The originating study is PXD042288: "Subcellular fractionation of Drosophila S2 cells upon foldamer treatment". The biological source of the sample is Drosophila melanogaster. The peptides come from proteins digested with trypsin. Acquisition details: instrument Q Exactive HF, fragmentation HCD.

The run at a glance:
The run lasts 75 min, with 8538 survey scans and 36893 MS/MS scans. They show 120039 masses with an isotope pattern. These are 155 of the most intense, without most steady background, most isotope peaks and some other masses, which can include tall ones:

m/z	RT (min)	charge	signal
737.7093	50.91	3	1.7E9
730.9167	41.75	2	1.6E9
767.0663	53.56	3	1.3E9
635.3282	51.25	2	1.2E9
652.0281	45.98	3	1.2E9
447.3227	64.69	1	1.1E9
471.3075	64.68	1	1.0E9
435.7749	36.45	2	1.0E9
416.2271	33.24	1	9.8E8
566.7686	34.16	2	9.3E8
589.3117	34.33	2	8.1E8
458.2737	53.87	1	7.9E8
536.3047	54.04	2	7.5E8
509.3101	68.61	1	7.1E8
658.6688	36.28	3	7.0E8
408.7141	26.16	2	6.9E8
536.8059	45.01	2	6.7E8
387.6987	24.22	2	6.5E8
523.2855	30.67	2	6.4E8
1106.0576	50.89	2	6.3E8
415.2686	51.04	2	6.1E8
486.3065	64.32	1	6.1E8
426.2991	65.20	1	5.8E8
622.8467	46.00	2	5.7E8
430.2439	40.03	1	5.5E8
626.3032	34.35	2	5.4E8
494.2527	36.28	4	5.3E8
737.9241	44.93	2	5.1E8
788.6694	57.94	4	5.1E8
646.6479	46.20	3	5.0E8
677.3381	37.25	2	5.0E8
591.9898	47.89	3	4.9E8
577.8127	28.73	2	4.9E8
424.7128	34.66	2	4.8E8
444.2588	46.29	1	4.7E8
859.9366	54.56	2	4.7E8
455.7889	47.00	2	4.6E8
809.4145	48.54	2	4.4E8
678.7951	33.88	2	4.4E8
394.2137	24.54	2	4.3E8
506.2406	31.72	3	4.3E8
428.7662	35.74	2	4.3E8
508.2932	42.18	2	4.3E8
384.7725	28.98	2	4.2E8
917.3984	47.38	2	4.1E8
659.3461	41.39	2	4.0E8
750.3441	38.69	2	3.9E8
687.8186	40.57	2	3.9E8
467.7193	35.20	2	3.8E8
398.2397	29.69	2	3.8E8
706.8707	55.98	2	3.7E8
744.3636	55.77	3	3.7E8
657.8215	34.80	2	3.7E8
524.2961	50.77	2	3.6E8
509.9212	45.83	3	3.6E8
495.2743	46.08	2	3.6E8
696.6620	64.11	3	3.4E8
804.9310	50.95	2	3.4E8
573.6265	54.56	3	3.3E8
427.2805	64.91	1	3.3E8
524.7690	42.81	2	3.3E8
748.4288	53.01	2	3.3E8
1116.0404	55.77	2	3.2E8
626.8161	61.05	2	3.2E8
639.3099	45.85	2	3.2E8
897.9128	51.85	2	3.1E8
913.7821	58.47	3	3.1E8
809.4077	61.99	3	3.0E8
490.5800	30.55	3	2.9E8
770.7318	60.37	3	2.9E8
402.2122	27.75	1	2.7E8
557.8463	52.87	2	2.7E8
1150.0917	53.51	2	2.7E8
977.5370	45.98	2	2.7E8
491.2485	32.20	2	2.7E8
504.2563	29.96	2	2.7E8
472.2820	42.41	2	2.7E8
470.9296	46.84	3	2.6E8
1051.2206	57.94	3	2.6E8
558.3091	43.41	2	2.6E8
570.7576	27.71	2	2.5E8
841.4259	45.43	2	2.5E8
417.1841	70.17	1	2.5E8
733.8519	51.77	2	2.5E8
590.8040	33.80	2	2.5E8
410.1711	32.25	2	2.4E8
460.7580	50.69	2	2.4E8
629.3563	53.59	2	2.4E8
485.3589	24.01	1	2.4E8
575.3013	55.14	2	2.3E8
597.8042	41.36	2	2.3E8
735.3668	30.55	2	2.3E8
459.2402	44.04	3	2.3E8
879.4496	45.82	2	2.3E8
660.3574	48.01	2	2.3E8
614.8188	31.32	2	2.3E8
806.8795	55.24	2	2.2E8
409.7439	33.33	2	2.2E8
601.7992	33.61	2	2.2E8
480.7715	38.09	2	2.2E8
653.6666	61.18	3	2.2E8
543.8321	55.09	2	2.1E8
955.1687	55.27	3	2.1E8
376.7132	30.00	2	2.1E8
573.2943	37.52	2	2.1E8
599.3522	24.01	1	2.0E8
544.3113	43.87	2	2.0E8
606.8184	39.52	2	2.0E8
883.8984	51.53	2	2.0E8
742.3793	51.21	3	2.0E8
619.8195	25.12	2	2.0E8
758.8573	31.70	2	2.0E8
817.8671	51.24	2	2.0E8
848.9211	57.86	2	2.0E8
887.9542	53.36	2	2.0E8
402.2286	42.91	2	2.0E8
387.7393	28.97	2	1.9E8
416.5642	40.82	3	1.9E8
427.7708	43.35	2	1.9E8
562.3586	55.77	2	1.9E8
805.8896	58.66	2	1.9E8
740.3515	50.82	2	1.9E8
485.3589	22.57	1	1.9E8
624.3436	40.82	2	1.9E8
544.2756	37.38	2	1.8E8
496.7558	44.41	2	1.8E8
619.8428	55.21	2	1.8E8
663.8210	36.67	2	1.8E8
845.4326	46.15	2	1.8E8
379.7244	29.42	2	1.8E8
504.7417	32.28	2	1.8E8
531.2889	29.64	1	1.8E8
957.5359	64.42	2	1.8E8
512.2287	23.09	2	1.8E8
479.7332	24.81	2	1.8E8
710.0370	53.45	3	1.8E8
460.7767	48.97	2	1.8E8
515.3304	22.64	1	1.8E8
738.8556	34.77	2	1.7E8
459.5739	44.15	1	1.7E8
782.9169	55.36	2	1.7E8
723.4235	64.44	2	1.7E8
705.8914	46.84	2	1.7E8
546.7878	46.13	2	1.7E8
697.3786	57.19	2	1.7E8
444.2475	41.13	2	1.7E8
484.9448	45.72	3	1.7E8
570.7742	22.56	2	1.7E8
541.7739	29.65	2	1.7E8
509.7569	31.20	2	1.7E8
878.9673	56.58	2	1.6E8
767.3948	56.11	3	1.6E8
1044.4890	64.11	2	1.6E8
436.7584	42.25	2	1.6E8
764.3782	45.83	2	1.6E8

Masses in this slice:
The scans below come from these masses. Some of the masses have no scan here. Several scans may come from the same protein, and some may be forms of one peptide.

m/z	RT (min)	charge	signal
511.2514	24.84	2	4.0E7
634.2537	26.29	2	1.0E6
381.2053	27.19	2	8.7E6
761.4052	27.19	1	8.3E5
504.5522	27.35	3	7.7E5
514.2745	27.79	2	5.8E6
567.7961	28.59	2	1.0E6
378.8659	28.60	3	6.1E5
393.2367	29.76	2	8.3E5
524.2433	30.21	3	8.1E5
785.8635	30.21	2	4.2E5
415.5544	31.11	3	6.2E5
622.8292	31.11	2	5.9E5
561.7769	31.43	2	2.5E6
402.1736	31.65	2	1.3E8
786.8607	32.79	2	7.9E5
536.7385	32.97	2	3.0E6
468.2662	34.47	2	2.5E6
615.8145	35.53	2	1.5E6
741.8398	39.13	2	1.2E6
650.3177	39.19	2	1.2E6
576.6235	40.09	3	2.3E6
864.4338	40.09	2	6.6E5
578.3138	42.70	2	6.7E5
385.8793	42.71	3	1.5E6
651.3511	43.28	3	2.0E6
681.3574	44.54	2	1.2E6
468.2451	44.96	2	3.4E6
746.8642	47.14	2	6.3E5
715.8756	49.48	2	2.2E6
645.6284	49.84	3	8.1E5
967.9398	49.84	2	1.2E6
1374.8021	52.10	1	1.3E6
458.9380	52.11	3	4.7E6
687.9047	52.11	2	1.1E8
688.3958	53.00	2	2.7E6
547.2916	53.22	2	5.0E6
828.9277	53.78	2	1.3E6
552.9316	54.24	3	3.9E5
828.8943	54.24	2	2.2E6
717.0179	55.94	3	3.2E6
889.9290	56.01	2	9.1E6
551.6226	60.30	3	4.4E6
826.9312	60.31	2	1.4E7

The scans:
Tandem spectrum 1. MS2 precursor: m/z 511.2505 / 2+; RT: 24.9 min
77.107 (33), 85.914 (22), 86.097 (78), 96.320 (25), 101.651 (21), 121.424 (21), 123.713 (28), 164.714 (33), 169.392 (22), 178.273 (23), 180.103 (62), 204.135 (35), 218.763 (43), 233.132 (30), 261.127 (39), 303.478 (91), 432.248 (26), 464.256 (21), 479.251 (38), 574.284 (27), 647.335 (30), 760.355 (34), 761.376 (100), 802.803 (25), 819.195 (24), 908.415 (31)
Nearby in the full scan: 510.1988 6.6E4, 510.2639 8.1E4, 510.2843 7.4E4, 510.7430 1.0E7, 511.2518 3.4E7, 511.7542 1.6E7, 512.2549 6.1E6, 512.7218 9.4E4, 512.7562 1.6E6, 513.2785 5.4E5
Annotation: 204.135 -> y2; 432.248 -> y4; 647.335 -> y6; 761.376 -> y7; 908.415 -> y8; 261.127 -> b2; 233.132 -> a2; 479.251 -> prec-CH4SO^2; 86.097 -> immonium L/I
Candidate sequences:
- IM(+15.99)NTNIDGK	0.90
Protein: Small ribosomal subunit protein uS13 (RpS18, P41094)

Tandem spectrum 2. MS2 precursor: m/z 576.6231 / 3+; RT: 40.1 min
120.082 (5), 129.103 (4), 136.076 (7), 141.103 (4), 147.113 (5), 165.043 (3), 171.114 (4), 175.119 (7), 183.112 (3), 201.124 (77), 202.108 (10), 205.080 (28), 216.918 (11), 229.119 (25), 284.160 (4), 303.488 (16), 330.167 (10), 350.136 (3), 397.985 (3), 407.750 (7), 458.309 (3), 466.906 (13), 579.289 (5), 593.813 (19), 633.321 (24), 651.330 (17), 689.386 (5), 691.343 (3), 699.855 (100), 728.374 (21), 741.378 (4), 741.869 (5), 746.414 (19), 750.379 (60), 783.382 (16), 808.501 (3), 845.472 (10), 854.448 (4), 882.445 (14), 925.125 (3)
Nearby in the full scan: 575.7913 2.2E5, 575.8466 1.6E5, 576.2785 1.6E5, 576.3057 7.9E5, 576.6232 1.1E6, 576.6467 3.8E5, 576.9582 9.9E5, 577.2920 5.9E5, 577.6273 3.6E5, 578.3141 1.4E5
Annotation: 175.119 -> y1; 458.309 -> y4; 407.750 -> y7^2; 593.813 -> y10^2; 651.330 -> y11^2; 699.855 -> y12^2; 466.906 -> y12^3; 750.379 -> y13^2; 229.119 -> b2; 330.167 -> b3; 691.343 -> y12-NH3^2; 741.378 -> y13-H2O^2; 741.869 -> y13-NH3^2; 201.124 -> a2; 171.114 -> internal GI
Candidate sequences:
- DITPDEQDREAGILR	0.99
Protein: pantothenate kinase (fbl, M9NDE0)

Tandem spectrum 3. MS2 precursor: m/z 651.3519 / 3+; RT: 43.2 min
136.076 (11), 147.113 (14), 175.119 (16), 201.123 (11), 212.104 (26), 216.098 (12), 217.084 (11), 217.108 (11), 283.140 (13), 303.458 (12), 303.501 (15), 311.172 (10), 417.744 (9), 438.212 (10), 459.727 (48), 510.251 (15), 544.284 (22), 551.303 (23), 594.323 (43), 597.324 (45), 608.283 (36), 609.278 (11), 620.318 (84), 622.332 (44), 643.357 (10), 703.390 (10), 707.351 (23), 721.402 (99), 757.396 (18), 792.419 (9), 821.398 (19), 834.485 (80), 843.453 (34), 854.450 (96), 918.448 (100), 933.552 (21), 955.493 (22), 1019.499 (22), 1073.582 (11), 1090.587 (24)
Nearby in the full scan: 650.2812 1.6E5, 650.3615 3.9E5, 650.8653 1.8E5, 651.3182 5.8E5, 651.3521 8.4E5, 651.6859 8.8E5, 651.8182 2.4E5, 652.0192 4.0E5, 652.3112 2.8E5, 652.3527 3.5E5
Annotation: 175.119 -> y1; 608.283 -> y5; 707.351 -> y6; 821.398 -> y7; 918.448 -> y8; 459.727 -> y8^2; 1019.499 -> y9; 510.251 -> y9^2; 438.212 -> b4; 622.332 -> b6; 721.402 -> b7; 834.485 -> b8; 417.744 -> b8^2; 933.552 -> b9; 544.284 -> y5-CH4SO; 643.357 -> y6-CH4SO; 757.396 -> y7-CH4SO; 854.450 -> y8-CH4SO; 955.493 -> y9-CH4SO; 703.390 -> b7-H2O; 201.123 -> internal VT; 212.104 -> internal PN; 216.098 -> internal SQ; 311.172 -> internal PNV
Candidate sequences:
- TAHQLAVLVTPNVSQAM(+15.99)R	0.99
Protein: glycogenin glucosyltransferase (Gyg, A0A0B4LFW5)

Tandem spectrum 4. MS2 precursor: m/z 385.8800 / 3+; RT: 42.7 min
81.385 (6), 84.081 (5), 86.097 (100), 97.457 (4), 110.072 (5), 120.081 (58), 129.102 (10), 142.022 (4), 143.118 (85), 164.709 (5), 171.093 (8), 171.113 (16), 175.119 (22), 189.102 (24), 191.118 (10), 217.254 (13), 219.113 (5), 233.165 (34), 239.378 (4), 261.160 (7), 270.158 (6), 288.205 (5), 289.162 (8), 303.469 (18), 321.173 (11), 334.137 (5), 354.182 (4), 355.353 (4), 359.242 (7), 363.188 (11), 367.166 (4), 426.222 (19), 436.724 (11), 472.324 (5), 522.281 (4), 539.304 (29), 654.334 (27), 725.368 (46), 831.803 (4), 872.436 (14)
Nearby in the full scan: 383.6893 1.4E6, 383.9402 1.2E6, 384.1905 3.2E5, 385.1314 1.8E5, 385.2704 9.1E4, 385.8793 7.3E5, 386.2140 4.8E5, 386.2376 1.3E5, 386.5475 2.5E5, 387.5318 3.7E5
Annotation: 175.119 -> y1; 289.162 -> y2; 426.222 -> y3; 539.304 -> y4; 270.158 -> y4^2; 654.334 -> y5; 725.368 -> y6; 363.188 -> y6^2; 872.436 -> y7; 436.724 -> y7^2; 171.113 -> b2; 522.281 -> y4-NH3; 354.182 -> y6-H2O^2; 143.118 -> a2; 191.118 -> internal FA-CO; 219.113 -> internal FA; 233.165 -> internal LF-CO; 261.160 -> internal LF; 86.097 -> immonium L/I; 110.072 -> immonium H; 120.081 -> immonium F
Candidate sequences:
- GILFADLHNR	0.99
Protein: pantothenate kinase (fbl, M9NDE0)

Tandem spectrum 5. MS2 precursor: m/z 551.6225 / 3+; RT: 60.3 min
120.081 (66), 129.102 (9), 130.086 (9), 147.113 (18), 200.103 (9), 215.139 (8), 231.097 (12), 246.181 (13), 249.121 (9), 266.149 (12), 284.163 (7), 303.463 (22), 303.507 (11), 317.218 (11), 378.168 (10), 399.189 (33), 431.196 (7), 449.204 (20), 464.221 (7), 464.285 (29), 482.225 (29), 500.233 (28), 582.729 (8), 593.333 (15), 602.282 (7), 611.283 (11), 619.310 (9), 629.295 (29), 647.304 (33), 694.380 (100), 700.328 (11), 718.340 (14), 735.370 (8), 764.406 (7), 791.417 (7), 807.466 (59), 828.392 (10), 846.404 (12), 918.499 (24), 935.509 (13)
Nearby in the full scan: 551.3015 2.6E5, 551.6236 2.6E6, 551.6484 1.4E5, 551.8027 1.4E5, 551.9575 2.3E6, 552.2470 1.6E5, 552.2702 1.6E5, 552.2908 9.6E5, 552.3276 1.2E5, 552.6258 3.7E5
Annotation: 147.113 -> y1; 246.181 -> y2; 317.218 -> y3; 464.285 -> y4; 593.333 -> y5; 694.380 -> y6; 807.466 -> y7; 935.509 -> y8; 284.163 -> b3; 399.189 -> b4; 500.233 -> b5; 647.304 -> b6; 718.340 -> b7; 846.404 -> b8; 129.102 -> y1-H2O; 130.086 -> y1-NH3; 918.499 -> y8-NH3; 266.149 -> b3-H2O; 482.225 -> b5-H2O; 629.295 -> b6-H2O; 700.328 -> b7-H2O; 828.392 -> b8-H2O; 619.310 -> a6; 200.103 -> internal AQ; 215.139 -> internal IT; 231.097 -> internal TE; 249.121 -> internal TF; 378.168 -> internal TEF; 449.204 -> internal TEFA; 120.081 -> immonium F
Candidate sequences:
- PSVDTFAQITEFAVK	0.99
Protein: glycogenin glucosyltransferase (Gyg, A0A0B4LFW5)

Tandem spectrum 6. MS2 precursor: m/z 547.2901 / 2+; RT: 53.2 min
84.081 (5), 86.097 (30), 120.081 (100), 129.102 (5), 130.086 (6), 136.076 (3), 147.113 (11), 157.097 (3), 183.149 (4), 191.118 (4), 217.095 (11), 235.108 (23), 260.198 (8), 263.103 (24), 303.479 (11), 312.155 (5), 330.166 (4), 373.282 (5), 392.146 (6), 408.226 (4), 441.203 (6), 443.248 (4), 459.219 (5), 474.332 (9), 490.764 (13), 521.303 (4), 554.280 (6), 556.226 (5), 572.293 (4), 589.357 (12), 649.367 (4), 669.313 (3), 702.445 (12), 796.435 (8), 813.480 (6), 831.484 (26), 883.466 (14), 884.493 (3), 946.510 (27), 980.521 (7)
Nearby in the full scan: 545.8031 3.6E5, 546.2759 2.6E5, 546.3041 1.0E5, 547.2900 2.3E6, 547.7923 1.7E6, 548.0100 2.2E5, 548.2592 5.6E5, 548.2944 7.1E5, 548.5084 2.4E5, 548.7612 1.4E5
Annotation: 147.113 -> y1; 260.198 -> y2; 373.282 -> y3; 474.332 -> y4; 589.357 -> y5; 702.445 -> y6; 831.484 -> y7; 946.510 -> y8; 263.103 -> b2; 392.146 -> b3; 129.102 -> y1-H2O; 130.086 -> y1-NH3; 813.480 -> y7-H2O; 235.108 -> a2; 312.155 -> internal LDT-H2O; 330.166 -> internal LDT; 443.248 -> internal LDTL; 84.081 -> immonium K-NH3; 86.097 -> immonium L/I; 120.081 -> immonium F
Candidate sequences:
- FDELDTLIK	0.90
Protein: pantothenate kinase (fbl, M9NDE0)

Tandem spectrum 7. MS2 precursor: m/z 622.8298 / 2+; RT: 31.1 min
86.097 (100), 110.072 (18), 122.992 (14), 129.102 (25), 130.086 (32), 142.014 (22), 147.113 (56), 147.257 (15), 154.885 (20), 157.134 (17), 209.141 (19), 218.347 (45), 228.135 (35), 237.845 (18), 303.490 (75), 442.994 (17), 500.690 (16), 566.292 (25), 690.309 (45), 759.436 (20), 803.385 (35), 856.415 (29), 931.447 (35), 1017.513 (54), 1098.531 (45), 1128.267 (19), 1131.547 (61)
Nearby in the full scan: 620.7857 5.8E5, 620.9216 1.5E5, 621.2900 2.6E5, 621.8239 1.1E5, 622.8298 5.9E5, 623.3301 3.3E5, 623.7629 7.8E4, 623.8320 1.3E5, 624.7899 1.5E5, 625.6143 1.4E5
Annotation: 147.113 -> y1; 759.436 -> y6; 1017.513 -> y8; 1131.547 -> y9; 566.292 -> y9^2; 228.135 -> b2; 856.415 -> b7; 1098.531 -> b9; 129.102 -> y1-H2O; 130.086 -> y1-NH3; 86.097 -> immonium L/I
Candidate sequences:
- LNEEVRDLEK	0.99
Protein: Tropomyosin-2 (Tm2, P09491)

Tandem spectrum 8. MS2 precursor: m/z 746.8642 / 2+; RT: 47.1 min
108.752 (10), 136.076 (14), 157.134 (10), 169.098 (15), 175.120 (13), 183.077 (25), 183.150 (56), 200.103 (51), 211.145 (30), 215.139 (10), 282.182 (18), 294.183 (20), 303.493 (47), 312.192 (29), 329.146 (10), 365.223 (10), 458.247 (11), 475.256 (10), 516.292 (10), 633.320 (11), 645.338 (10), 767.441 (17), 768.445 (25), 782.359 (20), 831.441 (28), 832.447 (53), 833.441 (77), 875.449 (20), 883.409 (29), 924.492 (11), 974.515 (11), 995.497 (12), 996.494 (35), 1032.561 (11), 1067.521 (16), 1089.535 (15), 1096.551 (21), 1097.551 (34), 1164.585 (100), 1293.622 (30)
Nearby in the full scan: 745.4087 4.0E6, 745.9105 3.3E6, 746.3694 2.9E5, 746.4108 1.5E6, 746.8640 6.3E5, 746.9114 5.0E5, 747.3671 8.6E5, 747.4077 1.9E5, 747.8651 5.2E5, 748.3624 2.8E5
Annotation: 175.120 -> y1; 782.359 -> y6; 883.409 -> y7; 996.494 -> y8; 1067.521 -> y9; 1164.585 -> y10; 1293.622 -> y11; 200.103 -> b2; 329.146 -> b3; 183.077 -> b2-NH3; 282.182 -> internal PAL; 136.076 -> immonium Y
Candidate sequences:
- AQEPALTNWYSGR	0.99
Protein: Protein HBS1 (HBS1, Q9W074)

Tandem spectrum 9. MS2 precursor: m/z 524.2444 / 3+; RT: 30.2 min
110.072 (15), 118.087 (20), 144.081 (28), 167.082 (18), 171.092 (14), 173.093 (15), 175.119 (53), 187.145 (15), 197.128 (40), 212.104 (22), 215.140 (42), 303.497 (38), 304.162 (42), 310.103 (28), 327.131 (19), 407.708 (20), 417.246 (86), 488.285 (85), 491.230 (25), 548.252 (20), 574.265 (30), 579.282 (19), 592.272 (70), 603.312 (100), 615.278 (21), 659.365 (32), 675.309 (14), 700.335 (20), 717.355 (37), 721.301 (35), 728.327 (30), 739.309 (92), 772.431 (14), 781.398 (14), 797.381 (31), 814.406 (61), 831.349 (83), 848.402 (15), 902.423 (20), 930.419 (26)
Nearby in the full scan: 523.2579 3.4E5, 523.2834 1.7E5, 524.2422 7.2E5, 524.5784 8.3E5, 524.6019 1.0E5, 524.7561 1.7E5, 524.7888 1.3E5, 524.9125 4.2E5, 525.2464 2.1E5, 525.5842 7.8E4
Annotation: 175.119 -> y1; 304.162 -> y2; 417.246 -> y3; 488.285 -> y4; 603.312 -> y5; 717.355 -> y6; 814.406 -> y7; 407.708 -> y7^2; 700.335 -> y6-NH3; 797.381 -> y7-NH3; 491.230 -> b4-H2O; 592.272 -> b5-H2O; 739.309 -> b6-H2O; 215.140 -> a2; 212.104 -> internal PN; 327.131 -> internal PND; 110.072 -> immonium H
Candidate sequences:
- ELEHTM(+15.99)PNDALER	0.99
Protein: MTOR-associated protein MEAK7 (Dmel\CG5149, Q9VM22)

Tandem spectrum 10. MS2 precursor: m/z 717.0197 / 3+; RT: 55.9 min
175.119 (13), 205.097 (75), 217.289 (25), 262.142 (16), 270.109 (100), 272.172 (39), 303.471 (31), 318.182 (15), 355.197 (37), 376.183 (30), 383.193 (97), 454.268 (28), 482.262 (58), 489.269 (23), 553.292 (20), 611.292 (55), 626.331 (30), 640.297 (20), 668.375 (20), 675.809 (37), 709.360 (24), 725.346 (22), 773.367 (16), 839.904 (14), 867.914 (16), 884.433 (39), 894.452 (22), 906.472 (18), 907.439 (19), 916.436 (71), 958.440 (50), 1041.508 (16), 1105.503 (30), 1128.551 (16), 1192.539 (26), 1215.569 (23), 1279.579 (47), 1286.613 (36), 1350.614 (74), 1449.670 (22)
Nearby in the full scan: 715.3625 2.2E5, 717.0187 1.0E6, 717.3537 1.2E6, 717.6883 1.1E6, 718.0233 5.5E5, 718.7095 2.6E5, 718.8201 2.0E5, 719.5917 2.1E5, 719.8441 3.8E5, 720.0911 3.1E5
Annotation: 262.142 -> y2; 376.183 -> y3; 489.269 -> y4; 626.331 -> y5; 773.367 -> y6; 958.440 -> y8; 1105.503 -> y9; 1192.539 -> y10; 1279.579 -> y11; 640.297 -> y11^2; 1350.614 -> y12; 675.809 -> y12^2; 1449.670 -> y13; 725.346 -> y13^2; 867.914 -> y16^2; 916.436 -> y17^2; 611.292 -> y17^3; 205.097 -> b2; 318.182 -> b3; 709.360 -> y6-CH4SO; 1041.508 -> y9-CH4SO; 1128.551 -> y10-CH4SO; 1286.613 -> y12-CH4SO; 884.433 -> y17-CH4SO^2; 907.439 -> y17-H2O^2; 270.109 -> internal PGD; 383.193 -> internal LPGD; 482.262 -> internal PGDLV
Candidate sequences:
- FGLPGDLVASSFGQM(+15.99)HLNDK	0.99
Protein: pantothenate kinase (fbl, M9NDE0)

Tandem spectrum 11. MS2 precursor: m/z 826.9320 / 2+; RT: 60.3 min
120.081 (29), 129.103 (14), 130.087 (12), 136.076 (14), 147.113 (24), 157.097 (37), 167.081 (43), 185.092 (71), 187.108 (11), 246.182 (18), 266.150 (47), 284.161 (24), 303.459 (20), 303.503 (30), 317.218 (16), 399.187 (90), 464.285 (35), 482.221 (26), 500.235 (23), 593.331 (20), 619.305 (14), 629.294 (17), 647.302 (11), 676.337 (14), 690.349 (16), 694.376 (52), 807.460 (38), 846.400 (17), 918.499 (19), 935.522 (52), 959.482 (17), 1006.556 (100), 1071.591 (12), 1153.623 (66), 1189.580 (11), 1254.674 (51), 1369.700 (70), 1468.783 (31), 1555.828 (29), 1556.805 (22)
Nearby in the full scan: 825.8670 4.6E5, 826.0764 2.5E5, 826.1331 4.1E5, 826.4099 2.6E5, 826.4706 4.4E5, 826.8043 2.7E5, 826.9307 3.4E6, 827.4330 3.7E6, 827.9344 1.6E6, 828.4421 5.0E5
The same neutral mass as scan 5, in a different charge state and at about the same time. Shared peaks include that scan's y1, y2, y3, y4, y5, y6, y7 and y8.
Annotation: 147.113 -> y1; 246.182 -> y2; 317.218 -> y3; 464.285 -> y4; 593.331 -> y5; 694.376 -> y6; 807.460 -> y7; 935.522 -> y8; 1006.556 -> y9; 1153.623 -> y10; 1254.674 -> y11; 1369.700 -> y12; 1468.783 -> y13; 185.092 -> b2; 284.161 -> b3; 399.187 -> b4; 500.235 -> b5; 647.302 -> b6; 846.400 -> b8; 959.482 -> b9; 1189.580 -> b11; 129.103 -> y1-H2O; 130.087 -> y1-NH3; 918.499 -> y8-NH3; 167.081 -> b2-H2O; 266.150 -> b3-H2O; 482.221 -> b5-H2O; 629.294 -> b6-H2O; 157.097 -> a2; 619.305 -> a6; 187.108 -> internal SV; 120.081 -> immonium F
Candidate sequences:
- PSVDTFAQITEFAVK	0.99
Protein: glycogenin glucosyltransferase (Gyg, A0A0B4LFW5)

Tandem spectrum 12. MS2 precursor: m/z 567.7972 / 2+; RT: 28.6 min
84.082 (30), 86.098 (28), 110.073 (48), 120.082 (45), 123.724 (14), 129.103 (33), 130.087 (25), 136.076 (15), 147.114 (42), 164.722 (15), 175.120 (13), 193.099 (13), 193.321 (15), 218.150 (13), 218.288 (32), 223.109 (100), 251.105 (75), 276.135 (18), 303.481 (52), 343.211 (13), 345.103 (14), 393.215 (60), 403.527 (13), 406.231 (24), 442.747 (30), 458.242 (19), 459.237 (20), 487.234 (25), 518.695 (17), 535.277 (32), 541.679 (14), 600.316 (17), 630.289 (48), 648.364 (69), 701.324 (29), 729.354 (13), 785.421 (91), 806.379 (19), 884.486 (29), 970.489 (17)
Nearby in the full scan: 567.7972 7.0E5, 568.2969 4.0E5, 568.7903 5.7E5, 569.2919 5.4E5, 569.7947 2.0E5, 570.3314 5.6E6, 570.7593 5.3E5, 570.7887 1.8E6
Annotation: 147.114 -> y1; 218.150 -> y2; 406.231 -> y4; 535.277 -> y5; 648.364 -> y6; 785.421 -> y7; 393.215 -> y7^2; 884.486 -> y8; 442.747 -> y8^2; 251.105 -> b2; 487.234 -> b4; 600.316 -> b5; 729.354 -> b6; 129.103 -> y1-H2O; 130.087 -> y1-NH3; 970.489 -> b9-H2O; 223.109 -> a2; 459.237 -> a4; 84.082 -> immonium K-NH3; 86.098 -> immonium L/I; 110.073 -> immonium H; 136.076 -> immonium Y
Candidate sequences:
- SYVHLESTAK	0.90
Protein: MTOR-associated protein MEAK7 (Dmel\CG5149, Q9VM22)

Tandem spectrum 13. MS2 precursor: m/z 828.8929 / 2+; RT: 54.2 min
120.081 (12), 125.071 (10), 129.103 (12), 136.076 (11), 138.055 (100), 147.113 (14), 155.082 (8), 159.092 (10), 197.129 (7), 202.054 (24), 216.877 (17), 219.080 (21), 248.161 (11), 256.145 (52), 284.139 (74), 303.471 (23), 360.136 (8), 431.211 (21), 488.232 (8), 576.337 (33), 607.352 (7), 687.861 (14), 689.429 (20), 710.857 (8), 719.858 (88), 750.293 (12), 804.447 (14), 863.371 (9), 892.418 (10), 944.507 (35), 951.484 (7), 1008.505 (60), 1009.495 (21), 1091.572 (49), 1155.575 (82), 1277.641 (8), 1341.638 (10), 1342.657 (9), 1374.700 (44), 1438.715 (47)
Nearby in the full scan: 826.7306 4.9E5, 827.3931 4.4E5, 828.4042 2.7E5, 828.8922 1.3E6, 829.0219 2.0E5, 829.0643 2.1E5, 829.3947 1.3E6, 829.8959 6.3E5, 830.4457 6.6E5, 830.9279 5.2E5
Annotation: 147.113 -> y1; 248.161 -> y2; 576.337 -> y6; 804.447 -> y8; 951.484 -> y9; 1008.505 -> y10; 1155.575 -> y11; 1438.715 -> y13; 719.858 -> y13^2; 219.080 -> b2; 129.103 -> y1-H2O; 944.507 -> y10-CH4SO; 1091.572 -> y11-CH4SO; 1374.700 -> y13-CH4SO; 687.861 -> y13-CH4SO^2; 710.857 -> y13-H2O^2; 155.082 -> b2-CH4SO; 256.145 -> internal PW-CO; 284.139 -> internal PW; 431.211 -> internal PWF; 488.232 -> internal PWFG; 750.293 -> internal PWFGM(+15.99)D; 120.081 -> immonium F; 159.092 -> immonium W
Candidate sequences:
- AM(+15.99)PWFGM(+15.99)DIGGTLTK	0.99
Protein: pantothenate kinase (fbl, M9NDE0)

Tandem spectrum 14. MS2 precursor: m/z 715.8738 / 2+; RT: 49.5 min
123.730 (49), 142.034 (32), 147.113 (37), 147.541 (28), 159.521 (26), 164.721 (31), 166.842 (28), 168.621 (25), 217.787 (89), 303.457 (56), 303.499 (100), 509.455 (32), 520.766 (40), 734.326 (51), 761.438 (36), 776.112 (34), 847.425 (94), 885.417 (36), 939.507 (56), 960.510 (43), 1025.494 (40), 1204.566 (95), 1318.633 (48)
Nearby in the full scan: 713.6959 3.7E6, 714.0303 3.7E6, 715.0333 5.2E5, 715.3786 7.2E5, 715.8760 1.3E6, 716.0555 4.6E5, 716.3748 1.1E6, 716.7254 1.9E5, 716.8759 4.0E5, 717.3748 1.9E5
Annotation: 147.113 -> y1; 734.326 -> y6; 847.425 -> y7; 960.510 -> y8; 1204.566 -> y10
Candidate sequences:
- ILDEILNEETNK	0.90
Protein: Protein HBS1 (HBS1, Q9W074)

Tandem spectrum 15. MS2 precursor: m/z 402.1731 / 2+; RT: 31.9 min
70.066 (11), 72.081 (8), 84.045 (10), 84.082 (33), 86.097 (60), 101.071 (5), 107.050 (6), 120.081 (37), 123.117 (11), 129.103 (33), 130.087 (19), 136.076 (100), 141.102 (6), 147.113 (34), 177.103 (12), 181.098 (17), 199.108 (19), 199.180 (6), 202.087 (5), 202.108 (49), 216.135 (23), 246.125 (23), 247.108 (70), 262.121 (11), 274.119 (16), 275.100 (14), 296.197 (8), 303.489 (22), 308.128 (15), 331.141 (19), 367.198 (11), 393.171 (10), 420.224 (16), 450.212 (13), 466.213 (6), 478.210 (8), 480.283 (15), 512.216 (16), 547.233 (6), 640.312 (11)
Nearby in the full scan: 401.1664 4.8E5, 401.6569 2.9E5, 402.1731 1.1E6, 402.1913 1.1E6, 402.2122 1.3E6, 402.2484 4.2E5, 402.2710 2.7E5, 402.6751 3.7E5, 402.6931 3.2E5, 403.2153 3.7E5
Annotation: none made
Candidate sequences: no confident match

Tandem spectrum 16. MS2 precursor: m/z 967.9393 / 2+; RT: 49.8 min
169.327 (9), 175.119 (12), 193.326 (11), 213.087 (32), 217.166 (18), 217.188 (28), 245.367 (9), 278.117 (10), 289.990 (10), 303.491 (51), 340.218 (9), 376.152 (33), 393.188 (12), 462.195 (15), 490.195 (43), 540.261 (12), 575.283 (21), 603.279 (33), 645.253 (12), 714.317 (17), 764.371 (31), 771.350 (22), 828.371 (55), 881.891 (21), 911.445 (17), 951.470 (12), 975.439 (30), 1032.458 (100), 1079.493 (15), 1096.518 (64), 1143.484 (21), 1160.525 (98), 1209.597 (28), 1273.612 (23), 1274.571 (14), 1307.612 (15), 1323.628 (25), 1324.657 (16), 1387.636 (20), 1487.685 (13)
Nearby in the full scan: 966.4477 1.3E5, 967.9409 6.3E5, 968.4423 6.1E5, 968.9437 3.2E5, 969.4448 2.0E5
Annotation: 175.119 -> y1; 393.188 -> y3; 540.261 -> y4; 714.317 -> y6; 771.350 -> y7; 828.371 -> y8; 975.439 -> y9; 1032.458 -> y10; 1160.525 -> y11; 1273.612 -> y12; 1387.636 -> y13; 881.891 -> y16^2; 764.371 -> y8-CH4SO; 911.445 -> y9-CH4SO; 1096.518 -> y11-CH4SO; 1143.484 -> y11-NH3; 1209.597 -> y12-CH4SO; 645.253 -> b6-NH3; 213.087 -> internal PD; 376.152 -> internal PDY; 490.195 -> internal PDYN; 603.279 -> internal PDYNI
Candidate sequences:
- TAPDYNIQGFGGSSFAM(+15.99)R	0.99
Protein: TEP1-F (Tep4, Q9NFV5)

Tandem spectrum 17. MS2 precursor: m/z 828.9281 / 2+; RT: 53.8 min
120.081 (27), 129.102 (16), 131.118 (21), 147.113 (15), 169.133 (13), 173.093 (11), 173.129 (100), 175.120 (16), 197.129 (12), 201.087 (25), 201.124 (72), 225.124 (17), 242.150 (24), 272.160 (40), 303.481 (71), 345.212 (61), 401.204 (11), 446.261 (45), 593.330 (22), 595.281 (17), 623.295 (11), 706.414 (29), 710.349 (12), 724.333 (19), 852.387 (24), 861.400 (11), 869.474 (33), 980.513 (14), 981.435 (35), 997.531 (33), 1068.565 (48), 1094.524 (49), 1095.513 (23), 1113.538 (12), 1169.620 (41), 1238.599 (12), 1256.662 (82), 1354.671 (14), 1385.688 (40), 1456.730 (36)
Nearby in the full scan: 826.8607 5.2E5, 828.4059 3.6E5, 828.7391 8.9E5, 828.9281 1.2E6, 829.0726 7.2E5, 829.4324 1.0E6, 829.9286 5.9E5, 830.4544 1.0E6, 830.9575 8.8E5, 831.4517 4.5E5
Annotation: 147.113 -> y1; 345.212 -> y3; 446.261 -> y4; 593.330 -> y5; 706.414 -> y6; 869.474 -> y7; 997.531 -> y8; 1068.565 -> y9; 1169.620 -> y10; 1256.662 -> y11; 1385.688 -> y12; 1456.730 -> y13; 201.124 -> b2; 272.160 -> b3; 401.204 -> b4; 129.102 -> y1-H2O; 980.513 -> y8-NH3; 173.129 -> a2; 173.093 -> internal TA; 201.087 -> internal AE; 120.081 -> immonium F
Candidate sequences:
- SLAESTAQYLFTPTK	0.99
Protein: MTOR-associated protein MEAK7 (Dmel\CG5149, Q9VM22)

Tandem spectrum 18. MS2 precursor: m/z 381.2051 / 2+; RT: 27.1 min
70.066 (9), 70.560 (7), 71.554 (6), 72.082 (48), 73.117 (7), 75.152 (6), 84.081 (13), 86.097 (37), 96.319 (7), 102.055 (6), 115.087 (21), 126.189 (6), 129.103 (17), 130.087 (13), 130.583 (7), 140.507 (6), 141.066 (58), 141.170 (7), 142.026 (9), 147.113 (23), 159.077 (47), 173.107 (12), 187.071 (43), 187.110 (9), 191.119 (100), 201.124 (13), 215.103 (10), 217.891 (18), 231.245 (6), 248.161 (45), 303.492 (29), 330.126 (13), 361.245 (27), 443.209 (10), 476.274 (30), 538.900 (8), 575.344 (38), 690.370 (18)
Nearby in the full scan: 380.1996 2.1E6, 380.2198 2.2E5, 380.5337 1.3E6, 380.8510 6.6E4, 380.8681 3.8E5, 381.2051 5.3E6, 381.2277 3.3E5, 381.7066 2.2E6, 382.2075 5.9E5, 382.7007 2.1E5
Annotation: 147.113 -> y1; 248.161 -> y2; 361.245 -> y3; 476.274 -> y4; 575.344 -> y5; 690.370 -> y6; 187.071 -> b2; 129.103 -> y1-H2O; 130.087 -> y1-NH3; 159.077 -> a2; 187.110 -> internal DV-CO; 215.103 -> internal DV; 72.082 -> immonium V; 84.081 -> immonium K-NH3; 86.097 -> immonium L/I
Candidate sequences:
- ADVDLTK	0.99
Protein: Small ribosomal subunit protein uS13 (RpS18, P41094)

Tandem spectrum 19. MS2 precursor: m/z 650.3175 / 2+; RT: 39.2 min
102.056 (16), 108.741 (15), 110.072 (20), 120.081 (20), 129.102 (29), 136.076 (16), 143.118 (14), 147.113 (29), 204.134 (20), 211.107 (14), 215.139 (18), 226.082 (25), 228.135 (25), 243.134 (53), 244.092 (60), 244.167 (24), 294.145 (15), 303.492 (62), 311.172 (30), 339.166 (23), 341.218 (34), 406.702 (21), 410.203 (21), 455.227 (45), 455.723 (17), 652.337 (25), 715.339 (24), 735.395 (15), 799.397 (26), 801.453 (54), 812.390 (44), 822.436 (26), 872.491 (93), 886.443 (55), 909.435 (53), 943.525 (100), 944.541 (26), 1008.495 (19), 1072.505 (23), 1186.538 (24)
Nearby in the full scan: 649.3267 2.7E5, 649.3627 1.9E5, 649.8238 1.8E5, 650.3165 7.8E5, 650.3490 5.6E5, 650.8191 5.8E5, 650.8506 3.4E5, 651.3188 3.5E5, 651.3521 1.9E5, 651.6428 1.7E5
Annotation: 147.113 -> y1; 204.134 -> y2; 652.337 -> y6; 799.397 -> y7; 886.443 -> y8; 1072.505 -> y10; 1186.538 -> y11; 228.135 -> b2; 129.102 -> y1-H2O; 822.436 -> y8-CH4SO; 1008.495 -> y10-CH4SO; 211.107 -> b2-NH3; 102.056 -> immonium E; 120.081 -> immonium F
Candidate sequences:
- INGESFSTM(+15.99)LGK	0.99
Protein: MTOR-associated protein MEAK7 (Dmel\CG5149, Q9VM22)

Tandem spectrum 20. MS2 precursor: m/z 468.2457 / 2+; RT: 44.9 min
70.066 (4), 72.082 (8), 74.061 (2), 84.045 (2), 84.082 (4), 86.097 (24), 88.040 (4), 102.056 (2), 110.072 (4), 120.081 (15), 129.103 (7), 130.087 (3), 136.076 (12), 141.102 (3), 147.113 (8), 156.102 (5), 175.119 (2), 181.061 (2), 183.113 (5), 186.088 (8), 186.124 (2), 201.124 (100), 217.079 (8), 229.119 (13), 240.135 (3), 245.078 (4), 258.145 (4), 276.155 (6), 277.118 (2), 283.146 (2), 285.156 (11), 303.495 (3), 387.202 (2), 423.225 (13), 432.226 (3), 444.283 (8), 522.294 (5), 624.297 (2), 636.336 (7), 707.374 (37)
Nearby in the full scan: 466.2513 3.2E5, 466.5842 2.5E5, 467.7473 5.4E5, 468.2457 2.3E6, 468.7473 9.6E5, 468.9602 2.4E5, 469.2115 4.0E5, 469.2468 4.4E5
Annotation: 147.113 -> y1; 276.155 -> y2; 423.225 -> y3; 522.294 -> y4; 636.336 -> y5; 707.374 -> y6; 229.119 -> b2; 129.103 -> y1-H2O; 130.087 -> y1-NH3; 258.145 -> y2-H2O; 88.040 -> a1; 201.124 -> a2; 186.088 -> internal AN; 277.118 -> internal FE; 285.156 -> internal ANV; 432.226 -> internal ANVF; 72.082 -> immonium V; 84.045 -> immonium E-H2O; 84.082 -> immonium K-NH3; 86.097 -> immonium L/I; 102.056 -> immonium E; 120.081 -> immonium F
Candidate sequences:
- DIANVFEK	0.99
Protein: Pyridoxal kinase (CG4446, Q6NP32)

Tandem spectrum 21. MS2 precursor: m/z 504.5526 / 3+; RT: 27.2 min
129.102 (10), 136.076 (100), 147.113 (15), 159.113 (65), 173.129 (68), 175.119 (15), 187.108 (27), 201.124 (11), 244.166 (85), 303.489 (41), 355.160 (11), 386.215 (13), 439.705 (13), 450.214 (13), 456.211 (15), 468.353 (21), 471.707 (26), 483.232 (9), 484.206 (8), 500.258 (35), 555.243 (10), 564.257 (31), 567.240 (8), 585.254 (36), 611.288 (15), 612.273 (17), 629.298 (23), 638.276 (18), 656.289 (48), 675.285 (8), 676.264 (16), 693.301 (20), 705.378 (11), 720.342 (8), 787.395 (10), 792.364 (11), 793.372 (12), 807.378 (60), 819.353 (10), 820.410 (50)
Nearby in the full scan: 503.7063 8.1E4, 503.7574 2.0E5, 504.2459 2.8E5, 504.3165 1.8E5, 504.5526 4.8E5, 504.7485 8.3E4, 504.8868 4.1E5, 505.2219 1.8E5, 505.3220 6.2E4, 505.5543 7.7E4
Annotation: 175.119 -> y1; 450.214 -> y3; 564.257 -> y4; 693.301 -> y5; 456.211 -> b4; 585.254 -> b5; 656.289 -> b6; 819.353 -> b7; 386.215 -> y3-CH4SO; 500.258 -> y4-CH4SO; 629.298 -> y5-CH4SO; 675.285 -> y5-H2O; 792.364 -> y6-CH4SO; 567.240 -> b5-H2O; 638.276 -> b6-H2O; 355.160 -> internal PEQ; 484.206 -> internal PEQE; 555.243 -> internal PEQEA; 136.076 -> immonium Y
Candidate sequences:
- TPEQEAYENQM(+15.99)R	0.98
Protein: glycogenin glucosyltransferase (Gyg, A0A0B4LFW5)

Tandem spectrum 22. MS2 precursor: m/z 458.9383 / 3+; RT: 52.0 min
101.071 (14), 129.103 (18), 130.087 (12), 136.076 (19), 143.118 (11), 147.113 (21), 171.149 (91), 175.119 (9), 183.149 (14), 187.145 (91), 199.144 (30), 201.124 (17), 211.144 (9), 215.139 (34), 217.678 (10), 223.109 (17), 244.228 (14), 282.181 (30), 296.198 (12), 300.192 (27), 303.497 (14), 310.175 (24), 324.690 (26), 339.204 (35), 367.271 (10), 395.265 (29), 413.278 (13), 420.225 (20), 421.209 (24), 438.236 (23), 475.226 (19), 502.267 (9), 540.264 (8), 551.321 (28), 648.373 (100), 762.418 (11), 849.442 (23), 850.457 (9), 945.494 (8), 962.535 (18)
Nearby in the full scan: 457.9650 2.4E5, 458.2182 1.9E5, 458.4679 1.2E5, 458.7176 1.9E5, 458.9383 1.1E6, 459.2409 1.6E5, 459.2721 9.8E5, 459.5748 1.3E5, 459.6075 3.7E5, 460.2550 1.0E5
Annotation: 147.113 -> y1; 310.175 -> y2; 438.236 -> y3; 551.321 -> y4; 648.373 -> y5; 324.690 -> y5^2; 762.418 -> y6; 849.442 -> y7; 962.535 -> y8; 199.144 -> b2; 300.192 -> b3; 413.278 -> b4; 129.103 -> y1-H2O; 130.087 -> y1-NH3; 420.225 -> y3-H2O; 421.209 -> y3-NH3; 945.494 -> y8-NH3; 282.181 -> b3-H2O; 395.265 -> b4-H2O; 171.149 -> a2; 183.149 -> internal PL-CO; 187.145 -> internal TI-CO; 201.124 -> internal VT; 211.144 -> internal PL; 215.139 -> internal TI; 339.204 -> internal PLQ; 502.267 -> internal PLQY; 101.071 -> immonium Q; 136.076 -> immonium Y
Candidate sequences:
- VVTIISNPLQYK	0.99
Protein: Small ribosomal subunit protein uS13 (RpS18, P41094)

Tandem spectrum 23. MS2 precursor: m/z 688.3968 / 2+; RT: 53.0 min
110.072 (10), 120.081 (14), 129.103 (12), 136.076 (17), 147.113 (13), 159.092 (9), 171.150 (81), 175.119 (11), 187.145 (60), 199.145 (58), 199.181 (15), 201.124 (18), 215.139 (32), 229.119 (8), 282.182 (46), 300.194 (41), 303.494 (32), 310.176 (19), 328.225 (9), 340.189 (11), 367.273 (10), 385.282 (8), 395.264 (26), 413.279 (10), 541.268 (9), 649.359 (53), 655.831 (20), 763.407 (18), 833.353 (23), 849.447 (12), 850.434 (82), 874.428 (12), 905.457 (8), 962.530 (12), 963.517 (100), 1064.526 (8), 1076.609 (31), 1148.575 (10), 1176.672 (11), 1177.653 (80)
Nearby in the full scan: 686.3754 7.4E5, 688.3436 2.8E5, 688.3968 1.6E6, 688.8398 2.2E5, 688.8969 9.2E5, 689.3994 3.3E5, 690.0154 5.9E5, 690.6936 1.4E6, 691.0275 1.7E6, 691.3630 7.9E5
Compared with scan 22, the neutral mass is about 0.99 Da heavier. Recurring here: scan 22's b2, b3, b4, y1 and y2. Shifted by that mass: scan 22's y5 to 649.359, y6 to 763.407, y7 to 850.434, y8 to 963.517.
Annotation: 147.113 -> y1; 310.176 -> y2; 649.359 -> y5; 763.407 -> y6; 850.434 -> y7; 963.517 -> y8; 1076.609 -> y9; 1177.653 -> y10; 199.145 -> b2; 300.194 -> b3; 413.279 -> b4; 129.103 -> y1-H2O; 282.182 -> b3-H2O; 395.264 -> b4-H2O; 171.150 -> a2; 385.282 -> a4; 187.145 -> internal TI-CO; 201.124 -> internal VT; 215.139 -> internal TI; 328.225 -> internal TII; 340.189 -> internal PLQ(+0.98); 136.076 -> immonium Y
Candidate sequences:
- VVTIISNPLQ(+0.98)YK	0.95
Protein: Small ribosomal subunit protein uS13 (RpS18, P41094)

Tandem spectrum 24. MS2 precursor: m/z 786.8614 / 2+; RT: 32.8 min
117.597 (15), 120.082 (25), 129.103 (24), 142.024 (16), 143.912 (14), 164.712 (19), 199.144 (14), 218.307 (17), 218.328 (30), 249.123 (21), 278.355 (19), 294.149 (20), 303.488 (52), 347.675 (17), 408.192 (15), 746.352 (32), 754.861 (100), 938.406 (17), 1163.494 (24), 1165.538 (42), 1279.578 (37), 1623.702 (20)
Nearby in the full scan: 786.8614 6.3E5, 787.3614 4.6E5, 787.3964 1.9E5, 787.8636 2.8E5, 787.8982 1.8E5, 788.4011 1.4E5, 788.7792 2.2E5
Annotation: 294.149 -> y2; 408.192 -> y3; 938.406 -> b7; 1165.538 -> b9; 1279.578 -> b10; 129.103 -> y1-H2O; 249.123 -> a2; 754.861 -> prec-CH4SO^2; 120.082 -> immonium F
Candidate sequences:
- FEQDFRDQVNM(+15.99)K	0.50
Protein: pantothenate kinase (fbl, M9NDE0), if the peptide is right

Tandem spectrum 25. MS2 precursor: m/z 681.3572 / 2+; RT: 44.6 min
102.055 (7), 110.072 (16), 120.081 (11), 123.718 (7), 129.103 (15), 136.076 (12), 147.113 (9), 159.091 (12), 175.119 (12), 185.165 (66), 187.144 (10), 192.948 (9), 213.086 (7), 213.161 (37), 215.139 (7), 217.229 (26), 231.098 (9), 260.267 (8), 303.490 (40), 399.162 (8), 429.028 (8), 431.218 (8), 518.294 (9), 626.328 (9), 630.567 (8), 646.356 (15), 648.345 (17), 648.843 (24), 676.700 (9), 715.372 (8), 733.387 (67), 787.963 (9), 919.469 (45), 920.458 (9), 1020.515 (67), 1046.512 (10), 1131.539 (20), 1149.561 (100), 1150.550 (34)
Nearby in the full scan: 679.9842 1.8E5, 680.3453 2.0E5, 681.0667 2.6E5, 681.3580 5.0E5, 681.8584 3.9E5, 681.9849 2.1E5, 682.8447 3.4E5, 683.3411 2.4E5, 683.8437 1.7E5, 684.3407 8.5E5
Annotation: 175.119 -> y1; 518.294 -> y4; 646.356 -> y5; 733.387 -> y6; 919.469 -> y7; 1020.515 -> y8; 1149.561 -> y9; 213.161 -> b2; 715.372 -> y6-H2O; 1131.539 -> y9-H2O; 185.165 -> a2; 187.144 -> internal TI-CO; 213.086 -> internal ET-H2O; 215.139 -> internal TI; 231.098 -> internal ET; 102.055 -> immonium E; 159.091 -> immonium W
Candidate sequences:
- LVETWSQTIER	0.99
Protein: MTOR-associated protein MEAK7 (Dmel\CG5149, Q9VM22)

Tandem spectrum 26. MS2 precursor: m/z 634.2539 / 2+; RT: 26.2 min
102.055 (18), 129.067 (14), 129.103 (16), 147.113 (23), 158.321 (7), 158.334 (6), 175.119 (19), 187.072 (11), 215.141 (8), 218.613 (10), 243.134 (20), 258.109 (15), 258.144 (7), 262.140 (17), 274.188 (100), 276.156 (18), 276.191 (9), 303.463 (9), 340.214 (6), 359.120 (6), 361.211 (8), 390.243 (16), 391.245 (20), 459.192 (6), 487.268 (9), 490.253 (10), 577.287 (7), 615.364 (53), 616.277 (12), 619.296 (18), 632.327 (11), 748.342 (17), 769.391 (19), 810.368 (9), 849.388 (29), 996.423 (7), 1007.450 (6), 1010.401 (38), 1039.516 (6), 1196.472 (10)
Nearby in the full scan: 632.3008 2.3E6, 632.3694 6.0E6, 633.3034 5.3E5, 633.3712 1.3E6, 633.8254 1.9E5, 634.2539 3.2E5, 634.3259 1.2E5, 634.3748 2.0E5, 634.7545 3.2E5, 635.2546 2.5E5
Annotation: 147.113 -> y1; 262.140 -> y2; 361.211 -> y3; 490.253 -> y4; 619.296 -> y5; 748.342 -> y6; 849.388 -> y7; 1010.401 -> y8; 1196.472 -> y10; 129.067 -> b2; 258.109 -> b3; 129.103 -> y1-H2O; 102.055 -> immonium E
Candidate sequences:
- AGEC[+58.0055]TEEEVDK	0.90
Protein: Small ribosomal subunit protein uS13 (RpS18, P41094)

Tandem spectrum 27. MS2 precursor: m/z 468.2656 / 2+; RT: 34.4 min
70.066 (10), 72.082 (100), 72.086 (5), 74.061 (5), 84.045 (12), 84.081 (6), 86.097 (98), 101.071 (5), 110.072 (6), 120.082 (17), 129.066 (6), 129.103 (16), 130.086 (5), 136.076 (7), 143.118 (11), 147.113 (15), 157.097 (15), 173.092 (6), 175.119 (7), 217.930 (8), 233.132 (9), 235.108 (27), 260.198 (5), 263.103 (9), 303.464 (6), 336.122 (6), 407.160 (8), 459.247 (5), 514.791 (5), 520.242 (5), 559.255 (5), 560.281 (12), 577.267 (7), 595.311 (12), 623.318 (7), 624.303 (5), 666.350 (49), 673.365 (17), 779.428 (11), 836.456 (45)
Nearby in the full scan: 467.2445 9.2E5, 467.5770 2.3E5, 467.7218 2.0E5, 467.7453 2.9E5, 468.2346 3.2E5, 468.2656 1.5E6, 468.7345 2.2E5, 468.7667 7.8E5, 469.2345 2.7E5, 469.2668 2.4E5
Annotation: 147.113 -> y1; 260.198 -> y2; 595.311 -> y5; 666.350 -> y6; 779.428 -> y7; 836.456 -> y8; 157.097 -> b2; 130.086 -> y1-NH3; 129.103 -> a2; 173.092 -> internal TA; 336.122 -> internal AM(+31.99)T; 407.160 -> internal AM(+31.99)TA; 72.082 -> immonium V; 74.061 -> immonium T; 84.081 -> immonium K-NH3; 86.097 -> immonium L/I
Candidate sequences:
- VGIAM(+31.99)TAIK	0.85
Protein: Small ribosomal subunit protein uS13 (RpS18, P41094)

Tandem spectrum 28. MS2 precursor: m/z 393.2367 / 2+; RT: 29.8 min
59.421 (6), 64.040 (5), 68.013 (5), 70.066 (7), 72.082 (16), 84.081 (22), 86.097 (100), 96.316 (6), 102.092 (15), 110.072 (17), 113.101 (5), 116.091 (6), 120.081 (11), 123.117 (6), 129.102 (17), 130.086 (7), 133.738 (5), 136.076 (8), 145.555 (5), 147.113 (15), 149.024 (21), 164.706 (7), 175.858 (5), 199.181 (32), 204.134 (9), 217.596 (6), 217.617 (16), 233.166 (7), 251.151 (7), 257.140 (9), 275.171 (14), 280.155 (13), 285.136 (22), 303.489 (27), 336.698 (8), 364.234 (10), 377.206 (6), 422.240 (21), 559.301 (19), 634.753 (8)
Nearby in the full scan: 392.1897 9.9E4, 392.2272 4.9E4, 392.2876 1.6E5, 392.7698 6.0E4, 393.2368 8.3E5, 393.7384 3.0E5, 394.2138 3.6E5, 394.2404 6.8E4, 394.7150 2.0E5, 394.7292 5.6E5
Annotation: 147.113 -> y1; 204.134 -> y2; 275.171 -> y3; 422.240 -> y4; 559.301 -> y5; 280.155 -> y5^2; 336.698 -> y6^2; 364.234 -> b3; 129.102 -> y1-H2O; 130.086 -> y1-NH3; 199.181 -> a2; 251.151 -> internal LH; 257.140 -> internal HF-CO; 285.136 -> internal HF; 84.081 -> immonium K-NH3; 86.097 -> immonium L/I; 110.072 -> immonium H; 120.081 -> immonium F
Candidate sequences:
- ILHFAGK	0.98
Protein: glycogenin glucosyltransferase (Gyg, A0A0B4LFW5)

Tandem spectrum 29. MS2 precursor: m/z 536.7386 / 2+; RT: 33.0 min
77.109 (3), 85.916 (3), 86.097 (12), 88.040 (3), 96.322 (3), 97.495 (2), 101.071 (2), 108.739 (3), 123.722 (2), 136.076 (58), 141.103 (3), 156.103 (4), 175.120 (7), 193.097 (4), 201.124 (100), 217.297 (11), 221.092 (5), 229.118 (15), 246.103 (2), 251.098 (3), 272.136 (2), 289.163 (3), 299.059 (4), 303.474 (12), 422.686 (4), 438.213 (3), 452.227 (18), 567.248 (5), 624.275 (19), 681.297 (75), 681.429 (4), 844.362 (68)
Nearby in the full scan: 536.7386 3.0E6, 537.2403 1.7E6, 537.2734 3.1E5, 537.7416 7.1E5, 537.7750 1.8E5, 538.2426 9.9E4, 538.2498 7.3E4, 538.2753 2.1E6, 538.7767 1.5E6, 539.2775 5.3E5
Annotation: 175.120 -> y1; 289.163 -> y2; 452.227 -> y3; 567.248 -> y4; 624.275 -> y5; 681.297 -> y6; 844.362 -> y7; 422.686 -> y7^2; 229.118 -> b2; 272.136 -> y2-NH3; 88.040 -> a1; 201.124 -> a2; 193.097 -> internal YG-CO; 221.092 -> internal YG; 86.097 -> immonium L/I; 136.076 -> immonium Y
Candidate sequences:
- DIYGGDYNR	0.99
Protein: pantothenate kinase (fbl, M9NDE0)

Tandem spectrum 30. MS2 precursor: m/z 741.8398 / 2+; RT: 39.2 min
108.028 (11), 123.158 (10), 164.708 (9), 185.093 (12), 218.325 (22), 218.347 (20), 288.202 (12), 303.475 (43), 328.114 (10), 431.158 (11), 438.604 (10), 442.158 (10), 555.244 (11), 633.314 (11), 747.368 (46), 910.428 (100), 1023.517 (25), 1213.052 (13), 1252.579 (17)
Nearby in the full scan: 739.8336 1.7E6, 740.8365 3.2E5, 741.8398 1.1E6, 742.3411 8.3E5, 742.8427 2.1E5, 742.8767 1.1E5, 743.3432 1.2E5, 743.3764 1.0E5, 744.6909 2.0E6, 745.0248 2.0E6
Annotation: 288.202 -> y2; 633.314 -> y5; 747.368 -> y6; 910.428 -> y7; 1023.517 -> y8; 1252.579 -> y10; 328.114 -> b3-H2O; 442.158 -> b4-H2O; 555.244 -> b5-H2O
Candidate sequences:
- ETDNLYNSEELR	0.99
Protein: MTOR-associated protein MEAK7 (Dmel\CG5149, Q9VM22)

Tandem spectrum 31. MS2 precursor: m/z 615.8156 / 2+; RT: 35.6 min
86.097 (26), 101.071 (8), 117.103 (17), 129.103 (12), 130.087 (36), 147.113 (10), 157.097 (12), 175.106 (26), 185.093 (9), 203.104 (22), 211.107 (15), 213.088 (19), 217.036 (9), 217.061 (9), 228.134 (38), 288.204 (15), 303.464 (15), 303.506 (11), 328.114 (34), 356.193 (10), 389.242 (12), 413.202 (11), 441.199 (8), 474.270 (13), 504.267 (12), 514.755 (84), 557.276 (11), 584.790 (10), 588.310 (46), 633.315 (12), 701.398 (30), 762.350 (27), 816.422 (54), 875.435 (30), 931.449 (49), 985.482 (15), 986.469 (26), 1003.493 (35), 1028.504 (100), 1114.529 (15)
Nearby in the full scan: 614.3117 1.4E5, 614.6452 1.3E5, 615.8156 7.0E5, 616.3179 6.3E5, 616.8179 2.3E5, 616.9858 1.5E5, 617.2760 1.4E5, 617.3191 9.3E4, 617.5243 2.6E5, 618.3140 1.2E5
Annotation: 147.113 -> y1; 389.242 -> y3; 504.267 -> y4; 633.315 -> y5; 762.350 -> y6; 875.435 -> y7; 1003.493 -> y8; 228.134 -> b2; 356.193 -> b3; 129.103 -> y1-H2O; 130.087 -> y1-NH3; 985.482 -> y8-H2O; 986.469 -> y8-NH3; 1114.529 -> y9-NH3; 557.276 -> y9-H2O^2; 211.107 -> b2-NH3; 86.097 -> immonium L/I; 101.071 -> immonium Q
Candidate sequences:
- VQQIEEDLEK	0.99
Protein: Tropomyosin-2 (Tm2, P09491)
Another precursor seems to contribute: TTPDDINGELR, 2+, precursor 615.80. Ions: 203.104 -> b2; 288.204 -> y2; 474.270 -> y4; 588.310 -> y5; 701.398 -> y6; 816.422 -> y7; 931.449 -> y8; 1028.504 -> y9

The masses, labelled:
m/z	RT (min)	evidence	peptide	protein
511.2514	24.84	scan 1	IM(+15.99)NTNIDGK	RpS18
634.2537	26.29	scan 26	AGEC[+58.0055]TEEEVDK	RpS18
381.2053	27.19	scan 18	ADVDLTK	RpS18
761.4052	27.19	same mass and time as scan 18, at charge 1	ADVDLTK	RpS18
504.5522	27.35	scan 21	TPEQEAYENQM(+15.99)R	Gyg
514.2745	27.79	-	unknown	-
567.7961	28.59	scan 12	SYVHLESTAK	MTOR-associated protein MEAK7 (Q9VM22)
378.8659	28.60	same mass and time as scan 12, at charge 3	SYVHLESTAK	MTOR-associated protein MEAK7 (Q9VM22)
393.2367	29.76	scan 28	ILHFAGK	Gyg
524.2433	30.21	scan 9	ELEHTM(+15.99)PNDALER	MTOR-associated protein MEAK7 (Q9VM22)
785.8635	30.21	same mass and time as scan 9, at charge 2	ELEHTM(+15.99)PNDALER	MTOR-associated protein MEAK7 (Q9VM22)
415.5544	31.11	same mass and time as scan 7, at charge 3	LNEEVRDLEK	Tm2
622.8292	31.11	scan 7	LNEEVRDLEK	Tm2
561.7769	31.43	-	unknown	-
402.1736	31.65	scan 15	unknown	-
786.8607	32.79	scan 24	FEQDFRDQVNM(+15.99)K (uncertain)	fbl, if the peptide is right
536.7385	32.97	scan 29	DIYGGDYNR	fbl
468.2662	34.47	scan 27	VGIAM(+31.99)TAIK	RpS18
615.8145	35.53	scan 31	VQQIEEDLEK	Tm2
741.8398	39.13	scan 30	ETDNLYNSEELR	MTOR-associated protein MEAK7 (Q9VM22)
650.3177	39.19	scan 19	INGESFSTM(+15.99)LGK	MTOR-associated protein MEAK7 (Q9VM22)
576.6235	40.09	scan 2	DITPDEQDREAGILR	fbl
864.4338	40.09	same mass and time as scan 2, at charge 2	DITPDEQDREAGILR	fbl
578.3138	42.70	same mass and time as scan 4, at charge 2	GILFADLHNR	fbl
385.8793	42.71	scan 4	GILFADLHNR	fbl
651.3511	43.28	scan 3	TAHQLAVLVTPNVSQAM(+15.99)R	Gyg
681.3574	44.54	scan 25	LVETWSQTIER	MTOR-associated protein MEAK7 (Q9VM22)
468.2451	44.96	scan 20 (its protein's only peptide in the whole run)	DIANVFEK	Pyridoxal kinase (Q6NP32) (rests on one peptide)
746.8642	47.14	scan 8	AQEPALTNWYSGR	HBS1
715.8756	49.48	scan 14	ILDEILNEETNK	HBS1
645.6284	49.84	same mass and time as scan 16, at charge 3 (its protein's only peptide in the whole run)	TAPDYNIQGFGGSSFAM(+15.99)R	Tep4 (rests on one peptide)
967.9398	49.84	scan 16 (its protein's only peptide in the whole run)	TAPDYNIQGFGGSSFAM(+15.99)R	Tep4 (rests on one peptide)
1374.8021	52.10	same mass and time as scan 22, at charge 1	VVTIISNPLQYK	RpS18
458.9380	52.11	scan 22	VVTIISNPLQYK	RpS18
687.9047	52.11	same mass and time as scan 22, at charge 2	VVTIISNPLQYK	RpS18
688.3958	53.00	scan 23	VVTIISNPLQ(+0.98)YK	RpS18
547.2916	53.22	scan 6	FDELDTLIK	fbl
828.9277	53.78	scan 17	SLAESTAQYLFTPTK	MTOR-associated protein MEAK7 (Q9VM22)
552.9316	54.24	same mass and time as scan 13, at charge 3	AM(+15.99)PWFGM(+15.99)DIGGTLTK	fbl
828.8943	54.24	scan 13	AM(+15.99)PWFGM(+15.99)DIGGTLTK	fbl
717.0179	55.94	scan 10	FGLPGDLVASSFGQM(+15.99)HLNDK	fbl
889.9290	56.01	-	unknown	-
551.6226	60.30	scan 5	PSVDTFAQITEFAVK	Gyg
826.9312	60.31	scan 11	PSVDTFAQITEFAVK	Gyg

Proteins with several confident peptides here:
- Scans 1, 18, 22, 23, 26 and 27: 5 peptides of Small ribosomal subunit protein uS13 (RpS18, P41094). These scans cover residues 15-23, 26-34, 48-54 and 56-78 of its 152 residues.
- Scans 2, 4, 6, 10, 13 and 29: 6 peptides of pantothenate kinase (fbl, M9NDE0). These scans cover residues 27-41, 49-63, 153-171 and 266-294 of its 428 residues. Scan 24 may belong here too.
- Scans 3, 5, 11, 21 and 28: 4 peptides of glycogenin glucosyltransferase (Gyg, A0A0B4LFW5). These scans cover residues 31-48, 141-155, 210-216 and 515-526 of its 699 residues.
- Scans 7 and 31: 2 peptides of Tropomyosin-2 (Tm2, P09491). These scans cover residues 39-48 and 92-101 of its 284 residues.
- Scans 8 and 14: 2 peptides of Protein HBS1 (HBS1, Q9W074). These scans cover residues 134-145 and 443-455 of its 670 residues.
- Scans 9, 12, 17, 19, 25 and 30: 6 peptides of MTOR-associated protein MEAK7 (Dmel\CG5149, Q9VM22). These scans cover residues 9-20, 42-67, 126-135, 168-180 and 263-274 of its 448 residues.